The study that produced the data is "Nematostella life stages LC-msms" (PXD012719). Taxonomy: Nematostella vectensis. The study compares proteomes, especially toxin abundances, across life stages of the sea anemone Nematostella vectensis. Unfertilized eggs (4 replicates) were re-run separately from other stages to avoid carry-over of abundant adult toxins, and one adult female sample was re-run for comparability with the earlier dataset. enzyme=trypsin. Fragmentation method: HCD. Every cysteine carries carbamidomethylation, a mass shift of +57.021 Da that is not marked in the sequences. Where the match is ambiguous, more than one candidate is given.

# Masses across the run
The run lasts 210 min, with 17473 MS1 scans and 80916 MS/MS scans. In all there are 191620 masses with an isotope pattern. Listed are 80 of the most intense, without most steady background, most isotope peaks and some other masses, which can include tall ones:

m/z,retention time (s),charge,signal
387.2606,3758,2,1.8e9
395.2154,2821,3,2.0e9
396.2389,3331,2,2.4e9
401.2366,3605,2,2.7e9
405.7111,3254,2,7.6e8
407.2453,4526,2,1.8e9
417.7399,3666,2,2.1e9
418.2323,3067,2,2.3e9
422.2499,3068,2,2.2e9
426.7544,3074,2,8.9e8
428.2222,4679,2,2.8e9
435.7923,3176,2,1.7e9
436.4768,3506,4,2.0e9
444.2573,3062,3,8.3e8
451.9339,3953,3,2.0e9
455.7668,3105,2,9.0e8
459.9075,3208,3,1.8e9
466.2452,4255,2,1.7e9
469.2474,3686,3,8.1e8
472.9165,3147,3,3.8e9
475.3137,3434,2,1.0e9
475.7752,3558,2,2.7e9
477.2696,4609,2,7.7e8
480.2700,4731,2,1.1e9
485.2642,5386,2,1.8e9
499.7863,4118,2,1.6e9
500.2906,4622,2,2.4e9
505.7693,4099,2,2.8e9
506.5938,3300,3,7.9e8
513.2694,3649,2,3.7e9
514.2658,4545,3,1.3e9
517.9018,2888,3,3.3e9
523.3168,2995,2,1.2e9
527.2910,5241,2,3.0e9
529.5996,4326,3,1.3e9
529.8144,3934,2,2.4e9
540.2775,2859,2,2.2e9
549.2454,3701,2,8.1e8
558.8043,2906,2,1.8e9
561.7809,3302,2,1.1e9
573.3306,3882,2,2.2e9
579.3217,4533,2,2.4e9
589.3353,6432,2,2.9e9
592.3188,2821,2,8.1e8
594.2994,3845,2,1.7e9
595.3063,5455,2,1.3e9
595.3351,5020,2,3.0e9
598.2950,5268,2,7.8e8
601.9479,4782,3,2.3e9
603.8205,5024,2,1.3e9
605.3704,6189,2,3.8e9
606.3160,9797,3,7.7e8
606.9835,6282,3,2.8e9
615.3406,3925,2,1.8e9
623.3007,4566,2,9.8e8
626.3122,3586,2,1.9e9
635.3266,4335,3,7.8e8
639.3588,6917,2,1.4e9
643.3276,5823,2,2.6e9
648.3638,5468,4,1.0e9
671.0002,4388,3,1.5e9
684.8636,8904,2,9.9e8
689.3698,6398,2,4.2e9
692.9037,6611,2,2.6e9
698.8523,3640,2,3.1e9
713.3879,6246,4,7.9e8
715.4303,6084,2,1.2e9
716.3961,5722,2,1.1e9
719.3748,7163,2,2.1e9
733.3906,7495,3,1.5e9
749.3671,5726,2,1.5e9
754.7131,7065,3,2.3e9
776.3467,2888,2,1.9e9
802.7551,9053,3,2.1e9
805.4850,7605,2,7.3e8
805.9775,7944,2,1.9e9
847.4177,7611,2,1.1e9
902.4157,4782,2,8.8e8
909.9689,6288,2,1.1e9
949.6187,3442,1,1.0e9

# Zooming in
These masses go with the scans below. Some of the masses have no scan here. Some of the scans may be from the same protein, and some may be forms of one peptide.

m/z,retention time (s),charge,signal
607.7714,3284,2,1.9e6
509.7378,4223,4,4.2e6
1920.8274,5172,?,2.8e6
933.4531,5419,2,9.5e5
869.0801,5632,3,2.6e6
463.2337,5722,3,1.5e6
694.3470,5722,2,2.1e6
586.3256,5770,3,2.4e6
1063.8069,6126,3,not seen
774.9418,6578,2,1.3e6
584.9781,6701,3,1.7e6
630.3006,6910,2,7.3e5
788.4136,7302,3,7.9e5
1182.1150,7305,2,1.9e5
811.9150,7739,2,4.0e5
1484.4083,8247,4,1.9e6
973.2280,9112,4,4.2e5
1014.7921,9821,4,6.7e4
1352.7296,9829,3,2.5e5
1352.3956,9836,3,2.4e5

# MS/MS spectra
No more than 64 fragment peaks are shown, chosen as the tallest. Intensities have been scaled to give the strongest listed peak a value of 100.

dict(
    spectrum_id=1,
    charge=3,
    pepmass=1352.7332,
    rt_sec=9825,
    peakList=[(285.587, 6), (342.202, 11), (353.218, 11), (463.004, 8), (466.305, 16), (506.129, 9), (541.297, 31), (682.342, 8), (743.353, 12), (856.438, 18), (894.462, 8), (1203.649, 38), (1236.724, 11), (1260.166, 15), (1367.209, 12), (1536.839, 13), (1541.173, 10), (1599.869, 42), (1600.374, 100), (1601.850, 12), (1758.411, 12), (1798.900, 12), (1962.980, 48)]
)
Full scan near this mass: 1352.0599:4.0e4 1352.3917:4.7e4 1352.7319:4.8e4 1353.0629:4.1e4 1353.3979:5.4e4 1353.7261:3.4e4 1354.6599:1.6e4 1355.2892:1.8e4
Call: DLLQASDIPLAAIITPFAQIPAEEGYLPIVNHGASGPVR as its M+2 isotope
Match probability: 0.90
Alternatives: none
Fragment matches:
  342.202 b3
  353.218 int PLAA
  541.297 b5
  743.353 b7
  856.438 b8
  894.462 y9
  1203.649 y12
  1260.166 y24++
  1367.209 y26++
  1536.839 y15
  1599.869 y31++
  1600.374 y31++ iso1
  1962.980 y19

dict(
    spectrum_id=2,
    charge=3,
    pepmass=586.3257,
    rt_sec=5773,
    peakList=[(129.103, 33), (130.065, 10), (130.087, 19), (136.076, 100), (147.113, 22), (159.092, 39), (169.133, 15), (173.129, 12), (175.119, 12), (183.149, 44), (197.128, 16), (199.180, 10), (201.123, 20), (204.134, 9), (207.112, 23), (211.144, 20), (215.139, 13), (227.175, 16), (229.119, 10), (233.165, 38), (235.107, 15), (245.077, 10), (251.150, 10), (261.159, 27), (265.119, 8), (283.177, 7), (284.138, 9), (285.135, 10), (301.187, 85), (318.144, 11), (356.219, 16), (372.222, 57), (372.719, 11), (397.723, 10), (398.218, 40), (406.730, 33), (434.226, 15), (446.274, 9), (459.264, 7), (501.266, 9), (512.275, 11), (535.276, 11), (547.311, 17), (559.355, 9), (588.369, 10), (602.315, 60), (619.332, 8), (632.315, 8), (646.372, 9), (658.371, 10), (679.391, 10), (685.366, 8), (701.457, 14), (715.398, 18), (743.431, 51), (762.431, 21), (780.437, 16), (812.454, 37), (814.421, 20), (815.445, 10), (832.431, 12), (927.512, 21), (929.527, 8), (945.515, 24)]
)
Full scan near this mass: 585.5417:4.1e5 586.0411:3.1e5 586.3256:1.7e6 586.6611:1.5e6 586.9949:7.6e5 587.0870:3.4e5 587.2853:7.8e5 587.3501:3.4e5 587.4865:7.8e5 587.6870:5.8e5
Call: LFIFHSSLPITEAPGK
Match probability: 0.99
Alternatives: none
Fragment matches:
  129.103 y1-H2O
  130.087 y1-NH3
  147.113 y1
  173.129 int SL-CO
  183.149 int LP-CO
  197.128 int IT-H2O
  201.123 int SL
  204.134 y2
  211.144 int LP
  215.139 int IT
  233.165 a2
  261.159 b2
  283.177 y3-H2O
  285.135 int FH
  301.187 y3
  372.222 y4
  397.723 y8-H2O++
  398.218 y8-NH3++
  406.730 y8++
  501.266 y5
  512.275 int PITEA
  602.315 y6
  658.371 b5
  715.398 y7
  812.454 y8
  814.421 b7-H2O
  832.431 b7
  927.512 b8-H2O
  945.515 b8

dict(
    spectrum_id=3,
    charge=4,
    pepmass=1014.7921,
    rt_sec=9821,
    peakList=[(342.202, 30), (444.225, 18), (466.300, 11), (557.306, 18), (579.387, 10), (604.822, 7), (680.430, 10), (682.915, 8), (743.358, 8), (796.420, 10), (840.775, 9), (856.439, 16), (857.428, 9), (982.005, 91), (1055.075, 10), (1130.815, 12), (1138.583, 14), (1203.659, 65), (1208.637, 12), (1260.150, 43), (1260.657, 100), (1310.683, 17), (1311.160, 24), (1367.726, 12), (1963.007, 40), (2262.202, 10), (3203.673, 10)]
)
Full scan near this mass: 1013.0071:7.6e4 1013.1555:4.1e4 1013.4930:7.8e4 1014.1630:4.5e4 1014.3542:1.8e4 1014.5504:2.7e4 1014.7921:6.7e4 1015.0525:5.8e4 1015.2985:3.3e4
Call: DLLQASDIPLAAIITPFAQ(deam)IPAEEGYLPIVNHGASGPVR as its M+1 isotope
Match probability: 0.80
Alternatives: DLLQASDIPLAAIITPFAQIPAEEGYLPIVNHGASGPVR as its M+2 isotope, probability 0.10
The extra dalton could be deamidation or an isotope peak.
Fragment matches (top candidate):
  342.202 b3
  466.300 int PLAAI
  579.387 int PLAAII
  743.358 b7
  840.775 y24+++
  856.439 b8
  982.005 y19++
  1138.583 y22++
  1203.659 y12
  1208.637 b12
  1260.657 y24++
  1311.160 y25++
  1367.726 y26++
  1963.007 y19

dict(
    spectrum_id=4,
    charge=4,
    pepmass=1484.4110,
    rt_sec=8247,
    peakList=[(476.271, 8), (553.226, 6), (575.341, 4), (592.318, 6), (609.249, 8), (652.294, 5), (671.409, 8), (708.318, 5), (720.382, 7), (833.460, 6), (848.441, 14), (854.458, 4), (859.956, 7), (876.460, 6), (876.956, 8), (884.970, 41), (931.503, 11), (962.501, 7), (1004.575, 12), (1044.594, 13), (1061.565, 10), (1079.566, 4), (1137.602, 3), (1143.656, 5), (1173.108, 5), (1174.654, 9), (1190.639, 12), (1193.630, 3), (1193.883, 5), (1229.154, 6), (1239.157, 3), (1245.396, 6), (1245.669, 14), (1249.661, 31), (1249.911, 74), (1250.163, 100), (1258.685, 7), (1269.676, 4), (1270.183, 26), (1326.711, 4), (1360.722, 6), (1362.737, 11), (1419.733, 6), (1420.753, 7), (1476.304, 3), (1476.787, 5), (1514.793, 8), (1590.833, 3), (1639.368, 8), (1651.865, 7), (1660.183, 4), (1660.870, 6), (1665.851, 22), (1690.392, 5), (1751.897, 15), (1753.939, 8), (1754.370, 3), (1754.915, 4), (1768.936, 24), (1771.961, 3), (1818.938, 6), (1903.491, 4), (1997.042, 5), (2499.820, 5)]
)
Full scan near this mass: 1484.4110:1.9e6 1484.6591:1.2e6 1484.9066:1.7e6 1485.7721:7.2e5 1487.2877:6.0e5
Call: none found

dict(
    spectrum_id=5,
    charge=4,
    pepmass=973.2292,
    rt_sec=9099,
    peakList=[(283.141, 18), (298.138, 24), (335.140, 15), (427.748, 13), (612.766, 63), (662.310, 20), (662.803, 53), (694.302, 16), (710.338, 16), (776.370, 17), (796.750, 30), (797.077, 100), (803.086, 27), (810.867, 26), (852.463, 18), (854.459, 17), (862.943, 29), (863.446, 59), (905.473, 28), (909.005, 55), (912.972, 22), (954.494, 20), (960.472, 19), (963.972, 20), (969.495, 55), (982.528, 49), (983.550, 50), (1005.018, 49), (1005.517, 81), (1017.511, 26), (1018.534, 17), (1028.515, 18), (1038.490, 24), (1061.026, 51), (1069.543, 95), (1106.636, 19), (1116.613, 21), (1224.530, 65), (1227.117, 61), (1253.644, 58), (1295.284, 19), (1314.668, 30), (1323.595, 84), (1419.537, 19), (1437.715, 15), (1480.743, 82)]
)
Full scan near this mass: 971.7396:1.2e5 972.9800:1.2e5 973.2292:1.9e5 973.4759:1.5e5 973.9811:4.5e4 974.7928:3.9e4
Call: DLGNMIHEQGEVIDSIEANVETAAVHVETANVQLDK as its M+1 isotope
Match probability: 0.90
Alternatives: none
Fragment matches:
  612.766 b11++
  662.310 b12++
  710.338 b13-NH3++
  776.370 b14++
  810.867 b15-H2O++
  862.943 y16++
  863.446 y16++ iso1
  969.495 y18++
  1005.018 y19++
  1005.517 y19++ iso1
  1017.511 y9
  1061.026 y20-NH3++
  1069.543 y20++
  1224.530 b11
  1227.117 y23++
  1253.644 y11
  1323.595 b12

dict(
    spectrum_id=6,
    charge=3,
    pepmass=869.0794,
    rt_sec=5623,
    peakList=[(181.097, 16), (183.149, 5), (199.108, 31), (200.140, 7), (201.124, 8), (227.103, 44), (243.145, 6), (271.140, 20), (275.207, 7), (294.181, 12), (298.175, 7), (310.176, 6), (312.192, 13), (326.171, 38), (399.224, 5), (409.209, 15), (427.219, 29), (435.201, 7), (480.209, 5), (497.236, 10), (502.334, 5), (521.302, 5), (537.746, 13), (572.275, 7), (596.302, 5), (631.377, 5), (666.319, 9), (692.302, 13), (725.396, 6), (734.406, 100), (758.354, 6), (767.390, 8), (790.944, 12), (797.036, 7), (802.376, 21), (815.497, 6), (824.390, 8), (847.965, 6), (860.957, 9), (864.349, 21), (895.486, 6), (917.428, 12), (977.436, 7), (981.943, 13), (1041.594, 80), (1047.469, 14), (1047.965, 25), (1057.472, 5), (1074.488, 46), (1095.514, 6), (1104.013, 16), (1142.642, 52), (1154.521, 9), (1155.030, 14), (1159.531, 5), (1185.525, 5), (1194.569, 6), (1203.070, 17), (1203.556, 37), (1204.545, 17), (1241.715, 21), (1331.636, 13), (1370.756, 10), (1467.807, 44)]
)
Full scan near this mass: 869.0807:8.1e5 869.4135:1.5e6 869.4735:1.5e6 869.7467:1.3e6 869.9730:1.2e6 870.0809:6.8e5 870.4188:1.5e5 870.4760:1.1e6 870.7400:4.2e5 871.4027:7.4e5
Call: SIPTLMEWNTTKEPLGDEQCQK
Match probability: 0.99
Alternatives: none
Fragment matches:
  201.124 b2
  294.181 int IPT-H2O
  298.175 b3
  312.192 int IPT
  399.224 b4
  435.201 y3
  480.209 y8-H2O++
  537.746 y9++
  572.275 int PTLME
  666.319 y11++
  692.302 y5
  758.354 y13-H2O++
  802.376 y20+++
  824.390 y14++
  864.349 y7
  917.428 y15++
  977.436 y8
  981.943 y16++
  1047.469 y17++
  1047.965 y17++ iso1
  1057.472 y9-NH3
  1074.488 y9
  1095.514 y18-NH3++
  1104.013 y18++
  1154.521 y19++
  1155.030 y19++ iso1
  1185.525 y10-H2O
  1194.569 y20-NH3++
  1203.070 y20++
  1331.636 y11

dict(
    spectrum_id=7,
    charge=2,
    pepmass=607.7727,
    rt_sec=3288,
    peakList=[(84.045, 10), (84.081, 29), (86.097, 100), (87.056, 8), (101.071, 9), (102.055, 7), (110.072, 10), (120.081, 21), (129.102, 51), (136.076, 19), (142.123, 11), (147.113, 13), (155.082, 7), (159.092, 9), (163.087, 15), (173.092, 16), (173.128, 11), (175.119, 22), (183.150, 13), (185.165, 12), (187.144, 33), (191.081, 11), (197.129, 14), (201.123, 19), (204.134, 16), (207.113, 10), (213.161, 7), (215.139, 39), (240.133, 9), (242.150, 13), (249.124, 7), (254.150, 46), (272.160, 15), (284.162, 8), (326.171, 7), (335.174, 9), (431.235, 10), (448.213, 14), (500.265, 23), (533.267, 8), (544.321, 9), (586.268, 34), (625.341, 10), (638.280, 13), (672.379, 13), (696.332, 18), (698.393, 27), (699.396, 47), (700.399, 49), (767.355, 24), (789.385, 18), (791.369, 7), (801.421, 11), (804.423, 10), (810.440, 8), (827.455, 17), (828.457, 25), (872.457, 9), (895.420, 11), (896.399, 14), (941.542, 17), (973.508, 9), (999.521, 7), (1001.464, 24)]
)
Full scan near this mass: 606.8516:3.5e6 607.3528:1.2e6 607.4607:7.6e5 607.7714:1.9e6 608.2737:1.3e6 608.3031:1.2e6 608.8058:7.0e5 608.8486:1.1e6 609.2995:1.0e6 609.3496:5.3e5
Call: ECWNPNPAAR
Match probability: 0.30
Alternatives: none
Fragment matches:
  84.045 immonium E-H2O
  87.056 immonium N
  102.055 a1
  159.092 immonium W
  175.119 y1
  625.341 y6

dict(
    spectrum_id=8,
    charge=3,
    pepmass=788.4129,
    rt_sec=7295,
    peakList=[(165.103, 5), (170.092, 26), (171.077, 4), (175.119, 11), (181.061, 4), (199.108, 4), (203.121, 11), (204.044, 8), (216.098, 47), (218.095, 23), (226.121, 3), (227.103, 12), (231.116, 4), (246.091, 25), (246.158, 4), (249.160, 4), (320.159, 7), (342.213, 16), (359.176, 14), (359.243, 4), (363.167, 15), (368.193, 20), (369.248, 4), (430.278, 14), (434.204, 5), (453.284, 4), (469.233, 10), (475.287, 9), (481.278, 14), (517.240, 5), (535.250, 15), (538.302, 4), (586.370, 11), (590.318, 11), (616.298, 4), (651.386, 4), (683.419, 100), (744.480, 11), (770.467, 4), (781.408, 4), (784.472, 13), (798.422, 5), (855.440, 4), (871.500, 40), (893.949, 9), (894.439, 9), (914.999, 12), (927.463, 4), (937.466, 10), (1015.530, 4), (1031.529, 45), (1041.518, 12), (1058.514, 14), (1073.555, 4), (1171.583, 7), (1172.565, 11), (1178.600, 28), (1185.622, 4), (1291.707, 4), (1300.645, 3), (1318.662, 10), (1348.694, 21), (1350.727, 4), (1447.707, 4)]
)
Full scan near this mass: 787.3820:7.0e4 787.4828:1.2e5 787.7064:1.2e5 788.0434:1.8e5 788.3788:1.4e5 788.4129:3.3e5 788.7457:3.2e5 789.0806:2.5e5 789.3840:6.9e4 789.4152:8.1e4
Call: SQFATPGVNIGLFCSTPGVALAR
Match probability: 0.99
Alternatives: none
Fragment matches:
  175.119 y1
  199.108 int TP
  216.098 b2
  246.158 y2
  320.159 int FAT
  342.213 y7++
  359.243 y3
  363.167 b3
  368.193 int PGVN
  430.278 y4
  434.204 b4
  481.278 int PGVNI
  517.240 b5-H2O
  535.250 b5
  538.302 int PGVNIG
  586.370 y6
  683.419 y7
  784.472 y8
  871.500 y9
  914.999 y18++
  1015.530 b10
  1031.529 y10
  1178.600 y11
  1185.622 b12
  1291.707 y12
  1348.694 y13

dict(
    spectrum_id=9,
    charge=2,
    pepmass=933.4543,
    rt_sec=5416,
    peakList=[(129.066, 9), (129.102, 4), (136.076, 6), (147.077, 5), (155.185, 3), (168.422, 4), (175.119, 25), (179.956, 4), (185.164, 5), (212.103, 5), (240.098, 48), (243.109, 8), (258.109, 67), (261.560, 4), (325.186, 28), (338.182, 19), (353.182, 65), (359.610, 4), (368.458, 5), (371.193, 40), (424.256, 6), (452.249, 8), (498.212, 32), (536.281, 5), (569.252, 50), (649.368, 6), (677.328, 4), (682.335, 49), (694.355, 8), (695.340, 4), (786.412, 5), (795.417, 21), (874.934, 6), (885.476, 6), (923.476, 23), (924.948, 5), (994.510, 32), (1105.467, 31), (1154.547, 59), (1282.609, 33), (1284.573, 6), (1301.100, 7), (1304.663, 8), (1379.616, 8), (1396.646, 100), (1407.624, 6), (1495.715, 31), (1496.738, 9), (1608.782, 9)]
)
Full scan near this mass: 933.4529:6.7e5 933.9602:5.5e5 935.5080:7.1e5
Call: EQLVNQCAQILACYR
Match probability: 0.99
Alternatives: none
Fragment matches:
  136.076 immonium Y
  175.119 y1
  240.098 b2-H2O
  243.109 int NQ
  258.109 b2
  338.182 y2
  353.182 b3-H2O
  371.193 b3
  452.249 b4-H2O
  498.212 y3
  569.252 y4
  682.335 y5
  694.355 b6-H2O
  695.340 b6-NH3
  795.417 y6
  923.476 y7
  924.948 p-NH3++
  994.510 y8
  1154.547 y9
  1282.609 y10
  1379.616 y11-NH3
  1396.646 y11
  1495.715 y12

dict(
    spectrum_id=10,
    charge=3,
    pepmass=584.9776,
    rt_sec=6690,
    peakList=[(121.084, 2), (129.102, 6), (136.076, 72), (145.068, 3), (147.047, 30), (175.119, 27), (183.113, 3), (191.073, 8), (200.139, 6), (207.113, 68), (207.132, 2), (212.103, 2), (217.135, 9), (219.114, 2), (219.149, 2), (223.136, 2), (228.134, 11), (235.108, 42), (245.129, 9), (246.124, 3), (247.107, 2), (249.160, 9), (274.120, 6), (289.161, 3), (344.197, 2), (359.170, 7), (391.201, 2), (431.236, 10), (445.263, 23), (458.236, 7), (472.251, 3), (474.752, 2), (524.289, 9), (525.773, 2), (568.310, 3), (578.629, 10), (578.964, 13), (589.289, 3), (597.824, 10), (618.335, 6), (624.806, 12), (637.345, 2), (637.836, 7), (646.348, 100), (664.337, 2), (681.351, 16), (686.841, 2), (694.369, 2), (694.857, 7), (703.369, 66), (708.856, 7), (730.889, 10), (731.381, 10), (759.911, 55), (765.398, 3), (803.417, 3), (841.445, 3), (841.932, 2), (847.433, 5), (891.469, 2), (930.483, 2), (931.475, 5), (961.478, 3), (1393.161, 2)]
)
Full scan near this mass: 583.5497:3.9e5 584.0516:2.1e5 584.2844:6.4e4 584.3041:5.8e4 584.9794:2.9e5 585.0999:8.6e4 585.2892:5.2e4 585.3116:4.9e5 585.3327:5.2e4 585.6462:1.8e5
Call: AYINPFVQFIDGGRR
Match probability: 0.99
Alternatives: none
Fragment matches:
  136.076 immonium Y
  175.119 y1
  200.139 int IN-CO
  207.113 a2
  212.103 int NP
  217.135 int PF-CO
  223.136 y4++
  228.134 int IN
  235.108 b2
  245.129 int PF
  344.197 int PFV
  359.170 int NPF
  445.263 y4
  458.236 int NPFV
  474.752 y8++
  524.289 y9++
  597.824 y10++
  637.345 y11-H2O++
  637.836 y11-NH3++
  646.348 y11++
  694.369 y12-H2O++
  694.857 y12-NH3++
  703.369 y12++
  759.911 y13++
  803.417 y7-NH3
  841.445 y14++
  930.483 y8-H2O
  931.475 y8-NH3

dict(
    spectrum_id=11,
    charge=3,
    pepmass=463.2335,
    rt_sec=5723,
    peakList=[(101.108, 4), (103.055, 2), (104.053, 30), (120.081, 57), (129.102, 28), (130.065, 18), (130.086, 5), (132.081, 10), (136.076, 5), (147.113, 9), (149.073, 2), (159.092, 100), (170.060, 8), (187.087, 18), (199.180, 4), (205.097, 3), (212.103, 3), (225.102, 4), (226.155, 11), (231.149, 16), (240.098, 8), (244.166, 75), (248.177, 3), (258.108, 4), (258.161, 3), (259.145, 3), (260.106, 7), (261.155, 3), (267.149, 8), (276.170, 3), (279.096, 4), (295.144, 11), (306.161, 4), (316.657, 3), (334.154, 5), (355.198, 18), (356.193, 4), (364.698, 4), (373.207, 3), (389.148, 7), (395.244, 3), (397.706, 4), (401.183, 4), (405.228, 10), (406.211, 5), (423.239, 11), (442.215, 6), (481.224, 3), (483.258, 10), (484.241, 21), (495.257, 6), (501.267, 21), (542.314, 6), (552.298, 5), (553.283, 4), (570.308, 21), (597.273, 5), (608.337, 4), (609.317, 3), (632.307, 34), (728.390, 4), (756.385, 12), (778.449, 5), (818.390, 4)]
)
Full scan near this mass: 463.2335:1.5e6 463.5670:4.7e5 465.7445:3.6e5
Call: KFFFWMQEPK
Match probability: 0.99
Alternatives: none
Fragment matches:
  101.108 a1
  104.053 immonium M
  120.081 immonium F
  129.102 y1-H2O
  130.086 y1-NH3
  147.113 y1
  159.092 immonium W
  226.155 y2-H2O
  240.098 int QE-H2O
  244.166 y2
  248.177 a2
  258.108 int QE
  258.161 b2-H2O
  259.145 b2-NH3
  260.106 int MQ
  267.149 int FF-CO
  276.170 b2
  295.144 int FF
  306.161 int FW-CO
  316.657 y5++
  334.154 int FW
  355.198 y3-H2O
  373.207 y3
  389.148 int MQE
  395.244 a3
  401.183 y6-NH3++
  405.228 b3-H2O
  406.211 b3-NH3
  423.239 b3
  442.215 int FFF
  481.224 int FFW
  483.258 y4-H2O
  484.241 y4-NH3
  501.267 y4
  542.314 a4
  552.298 b4-H2O
  553.283 b4-NH3
  570.308 b4
  632.307 y5
  728.390 a5
  756.385 b5
  818.390 y6

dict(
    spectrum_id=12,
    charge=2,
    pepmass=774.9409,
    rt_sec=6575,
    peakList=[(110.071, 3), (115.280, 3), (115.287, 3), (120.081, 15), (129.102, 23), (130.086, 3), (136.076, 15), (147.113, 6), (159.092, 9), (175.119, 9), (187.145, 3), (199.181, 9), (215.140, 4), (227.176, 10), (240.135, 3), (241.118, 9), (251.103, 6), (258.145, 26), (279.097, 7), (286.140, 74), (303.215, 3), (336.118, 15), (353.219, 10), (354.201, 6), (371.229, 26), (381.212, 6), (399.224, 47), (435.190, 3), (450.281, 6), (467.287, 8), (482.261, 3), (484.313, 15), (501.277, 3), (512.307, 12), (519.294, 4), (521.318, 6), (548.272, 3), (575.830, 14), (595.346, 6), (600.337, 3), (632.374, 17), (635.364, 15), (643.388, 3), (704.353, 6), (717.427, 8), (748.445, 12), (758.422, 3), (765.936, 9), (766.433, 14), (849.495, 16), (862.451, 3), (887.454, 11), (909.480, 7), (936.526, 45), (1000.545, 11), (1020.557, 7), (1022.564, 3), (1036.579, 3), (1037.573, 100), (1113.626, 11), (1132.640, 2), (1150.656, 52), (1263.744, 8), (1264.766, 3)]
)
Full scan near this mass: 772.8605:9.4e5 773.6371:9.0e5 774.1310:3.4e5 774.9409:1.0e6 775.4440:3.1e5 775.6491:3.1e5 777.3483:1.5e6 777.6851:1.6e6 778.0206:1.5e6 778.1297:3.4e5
Call: (carb)-ELILKYWDKGIK
Match probability: 0.35
Alternatives: none
Fragment matches:
  129.102 y1-H2O
  130.086 y1-NH3
  136.076 immonium Y
  147.113 y1
  159.092 immonium W
  199.181 int LI-CO
  227.176 int LI
  258.145 a2
  286.140 b2
  371.229 a3
  381.212 b3-H2O
  399.224 b3
  484.313 a4
  512.307 b4
  519.294 y8++
  575.830 y9++
  632.374 y10++
  765.936 p-H2O++
  766.433 p-NH3++
  909.480 y7
  1020.557 y8-NH3
  1037.573 y8
  1132.640 y9-H2O
  1150.656 y9
  1263.744 y10

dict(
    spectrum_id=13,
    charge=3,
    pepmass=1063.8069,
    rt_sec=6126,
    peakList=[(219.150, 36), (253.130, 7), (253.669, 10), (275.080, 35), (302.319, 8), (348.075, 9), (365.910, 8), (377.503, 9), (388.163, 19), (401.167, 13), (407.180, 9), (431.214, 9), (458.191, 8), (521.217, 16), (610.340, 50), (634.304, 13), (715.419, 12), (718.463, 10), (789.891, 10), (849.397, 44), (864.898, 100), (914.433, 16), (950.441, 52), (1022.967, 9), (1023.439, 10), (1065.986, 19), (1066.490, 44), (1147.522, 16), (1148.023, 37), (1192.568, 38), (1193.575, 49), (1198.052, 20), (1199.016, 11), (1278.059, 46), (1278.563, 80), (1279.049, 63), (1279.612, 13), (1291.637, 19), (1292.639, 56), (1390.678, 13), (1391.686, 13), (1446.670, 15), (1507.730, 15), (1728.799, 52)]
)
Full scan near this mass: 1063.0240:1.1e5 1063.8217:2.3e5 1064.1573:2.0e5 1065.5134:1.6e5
Call: FVCNICTYSSEVPADYFCHLDHQGLR as its M+1 isotope
Match probability: 0.90
Alternatives: none
Fragment matches:
  219.150 a2
  388.163 int CNI
  407.180 b3
  521.217 b4
  610.340 y5
  634.304 b5
  864.898 y14++
  914.433 y15++
  1065.986 y18++
  1066.490 y18++ iso1
  1147.522 y19++
  1148.023 y19++ iso1
  1198.052 y20++
  1278.059 y21++
  1278.563 y21++ iso1
  1728.799 y14

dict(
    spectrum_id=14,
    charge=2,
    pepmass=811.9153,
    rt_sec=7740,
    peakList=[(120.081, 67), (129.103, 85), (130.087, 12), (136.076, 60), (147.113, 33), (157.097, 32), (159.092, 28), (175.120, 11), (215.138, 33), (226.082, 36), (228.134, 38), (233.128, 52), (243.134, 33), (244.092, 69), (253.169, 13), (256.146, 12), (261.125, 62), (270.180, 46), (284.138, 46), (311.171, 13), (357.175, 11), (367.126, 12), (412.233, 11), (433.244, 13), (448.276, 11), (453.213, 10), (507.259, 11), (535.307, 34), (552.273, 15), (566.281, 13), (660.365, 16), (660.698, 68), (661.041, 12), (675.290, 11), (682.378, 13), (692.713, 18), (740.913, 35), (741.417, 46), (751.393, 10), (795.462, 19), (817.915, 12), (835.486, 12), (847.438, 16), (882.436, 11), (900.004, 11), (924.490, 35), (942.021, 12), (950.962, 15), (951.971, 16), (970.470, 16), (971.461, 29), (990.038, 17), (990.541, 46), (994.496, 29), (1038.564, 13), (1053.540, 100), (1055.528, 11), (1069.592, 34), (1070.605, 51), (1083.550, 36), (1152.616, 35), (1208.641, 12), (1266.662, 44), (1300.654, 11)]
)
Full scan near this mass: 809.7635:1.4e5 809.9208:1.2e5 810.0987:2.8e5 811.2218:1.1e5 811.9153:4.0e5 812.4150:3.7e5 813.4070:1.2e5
Call: ENINVEEIFSSITK
Match probability: 0.99
Alternatives: none
Fragment matches:
  120.081 immonium F
  129.103 y1-H2O
  130.087 y1-NH3
  147.113 y1
  226.082 b2-H2O
  244.092 b2
  357.175 b3
  448.276 y4
  453.213 b4-H2O
  535.307 y5
  552.273 b5-H2O
  682.378 y6
  795.462 y7
  924.490 y8
  1053.540 y9
  1152.616 y10
  1266.662 y11

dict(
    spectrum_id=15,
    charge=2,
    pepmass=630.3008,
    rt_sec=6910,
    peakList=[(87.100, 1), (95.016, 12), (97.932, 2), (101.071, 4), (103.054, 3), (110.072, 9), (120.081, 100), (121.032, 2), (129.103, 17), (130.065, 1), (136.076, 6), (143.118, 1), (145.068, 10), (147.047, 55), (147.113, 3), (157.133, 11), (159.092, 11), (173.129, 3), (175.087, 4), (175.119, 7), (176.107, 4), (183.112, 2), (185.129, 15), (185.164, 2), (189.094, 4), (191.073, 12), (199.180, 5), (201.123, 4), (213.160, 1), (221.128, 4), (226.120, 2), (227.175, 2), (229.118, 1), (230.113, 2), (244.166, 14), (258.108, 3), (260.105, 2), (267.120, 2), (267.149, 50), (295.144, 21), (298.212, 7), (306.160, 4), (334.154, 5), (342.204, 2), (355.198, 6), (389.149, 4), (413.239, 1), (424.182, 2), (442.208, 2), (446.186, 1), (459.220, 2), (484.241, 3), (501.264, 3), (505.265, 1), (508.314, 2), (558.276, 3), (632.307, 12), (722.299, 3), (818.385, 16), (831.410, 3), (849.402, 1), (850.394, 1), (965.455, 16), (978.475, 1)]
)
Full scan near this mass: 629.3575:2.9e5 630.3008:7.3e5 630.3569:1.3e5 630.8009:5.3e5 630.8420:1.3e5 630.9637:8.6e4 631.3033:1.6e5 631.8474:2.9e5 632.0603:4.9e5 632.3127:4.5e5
Against scan 11, the neutral mass is about 128.09 Da lighter. Recurring here: that scan's y1, y2, y4, y5 and y6. Shifted by that mass: that scan's b3 to 295.144 (b2 here), b4 to 442.208 (b3 here).
Call: FFFWMQEPK
Match probability: 0.99
Alternatives: none
Fragment matches:
  101.071 immonium Q
  120.081 immonium F
  129.103 y1-H2O
  147.113 y1
  159.092 immonium W
  230.113 int QE-CO
  244.166 y2
  258.108 int QE
  260.105 int MQ
  267.149 a2
  295.144 b2
  306.160 int FW-CO
  334.154 int FW
  355.198 y3-H2O
  389.149 int MQE
  442.208 b3
  446.186 int WMQ
  484.241 y4-NH3
  501.264 y4
  632.307 y5
  818.385 y6
  965.455 y7

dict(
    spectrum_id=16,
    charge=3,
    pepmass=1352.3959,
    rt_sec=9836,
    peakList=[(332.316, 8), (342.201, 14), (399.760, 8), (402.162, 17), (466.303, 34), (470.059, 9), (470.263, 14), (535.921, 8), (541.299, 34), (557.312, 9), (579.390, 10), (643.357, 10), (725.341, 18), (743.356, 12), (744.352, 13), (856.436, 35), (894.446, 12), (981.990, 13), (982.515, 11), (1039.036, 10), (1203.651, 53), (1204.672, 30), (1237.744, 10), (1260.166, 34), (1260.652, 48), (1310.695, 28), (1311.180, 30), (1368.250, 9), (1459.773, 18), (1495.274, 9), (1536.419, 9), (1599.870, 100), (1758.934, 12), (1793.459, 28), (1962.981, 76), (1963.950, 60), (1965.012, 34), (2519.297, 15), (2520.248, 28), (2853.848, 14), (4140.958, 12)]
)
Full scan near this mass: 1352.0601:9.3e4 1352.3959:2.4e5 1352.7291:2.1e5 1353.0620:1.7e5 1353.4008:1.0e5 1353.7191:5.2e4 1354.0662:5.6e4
Call: DLLQASDIPLAAIITPFAQIPAEEGYLPIVNHGASGPVR as its M+1 isotope
Match probability: 0.60
Alternatives: DLLQASDIPLAAIITPFAQ(deam)IPAEEGYLPIVNHGASGPVR, probability 0.20
The extra dalton could be deamidation or an isotope peak.
Fragment matches (top candidate):
  342.201 b3
  402.162 int QASD
  466.303 int PLAAI
  470.263 b4
  541.299 b5
  643.357 y7
  725.341 b7-H2O
  743.356 b7
  856.436 b8
  894.446 y9
  981.990 y19++
  1203.651 y12
  1260.166 y24++
  1310.695 y25++
  1599.870 y31++
  1962.981 y19
  2519.297 y24

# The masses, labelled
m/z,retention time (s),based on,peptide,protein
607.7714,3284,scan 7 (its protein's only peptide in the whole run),ECWNPNPAAR (only a guess),"receptor protein serine/threonine kinase (J7H3I1), if the peptide is right (rests on one peptide)"
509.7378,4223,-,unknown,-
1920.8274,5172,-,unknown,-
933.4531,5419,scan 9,EQLVNQCAQILACYR,Protein transport protein Sec24C (A7S3D9)
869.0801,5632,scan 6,SIPTLMEWNTTKEPLGDEQCQK,Thioredoxin domain-containing protein 17 (A7S2D0)
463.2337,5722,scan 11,KFFFWMQEPK,Pru domain-containing protein (A7S841)
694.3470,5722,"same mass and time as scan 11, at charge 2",KFFFWMQEPK,Pru domain-containing protein (A7S841)
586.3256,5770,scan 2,LFIFHSSLPITEAPGK,Protein transport protein Sec24C (A7S3D9)
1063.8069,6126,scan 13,FVCNICTYSSEVPADYFCHLDHQGLR as its M+1 isotope,Protein transport protein Sec24C (A7S3D9)
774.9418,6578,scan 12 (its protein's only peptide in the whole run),(carb)-ELILKYWDKGIK (only a guess),"Uncharacterized protein (A7SHJ7), if the peptide is right (rests on one peptide)"
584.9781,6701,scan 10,AYINPFVQFIDGGRR,Protein transport protein Sec24C (A7S3D9)
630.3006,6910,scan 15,FFFWMQEPK,Pru domain-containing protein (A7S841)
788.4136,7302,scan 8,SQFATPGVNIGLFCSTPGVALAR,"Enoyl-CoA hydratase domain-containing protein 3, mitochondrial (A7SVJ4)"
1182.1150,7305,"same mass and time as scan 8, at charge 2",SQFATPGVNIGLFCSTPGVALAR,"Enoyl-CoA hydratase domain-containing protein 3, mitochondrial (A7SVJ4)"
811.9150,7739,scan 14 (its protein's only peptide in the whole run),ENINVEEIFSSITK,Ras-related protein Rab-35 (A7RV85) (rests on one peptide)
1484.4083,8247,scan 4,unknown,-
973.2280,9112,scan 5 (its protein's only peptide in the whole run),DLGNMIHEQGEVIDSIEANVETAAVHVETANVQLDK as its M+1 isotope,t-SNARE coiled-coil homology domain-containing protein (A7RV68) (rests on one peptide)
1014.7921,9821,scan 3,DLLQASDIPLAAIITPFAQ(deam)IPAEEGYLPIVNHGASGPVR as its M+1 isotope (uncertain),Protein transport protein Sec24C (A7S3D9)
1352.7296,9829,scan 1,DLLQASDIPLAAIITPFAQIPAEEGYLPIVNHGASGPVR as its M+2 isotope,Protein transport protein Sec24C (A7S3D9)
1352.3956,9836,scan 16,DLLQASDIPLAAIITPFAQIPAEEGYLPIVNHGASGPVR as its M+1 isotope (uncertain),"Protein transport protein Sec24C (A7S3D9), if the peptide is right"

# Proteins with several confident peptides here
- Scans 1, 2, 3, 9, 10 and 13: 5 peptides of Protein transport protein Sec24C (NEMVEDRAFT_v1g103120, A7S3D9). These scans cover residues 225-263, 269-309, 478-493 and 708-722 of its 934 residues. Scan 16 may belong here too.
- Scans 11 and 15: 2 peptides of Pru domain-containing protein (NEMVEDRAFT_v1g108425, A7S841). These scans cover residues 98-107 of its 166 residues.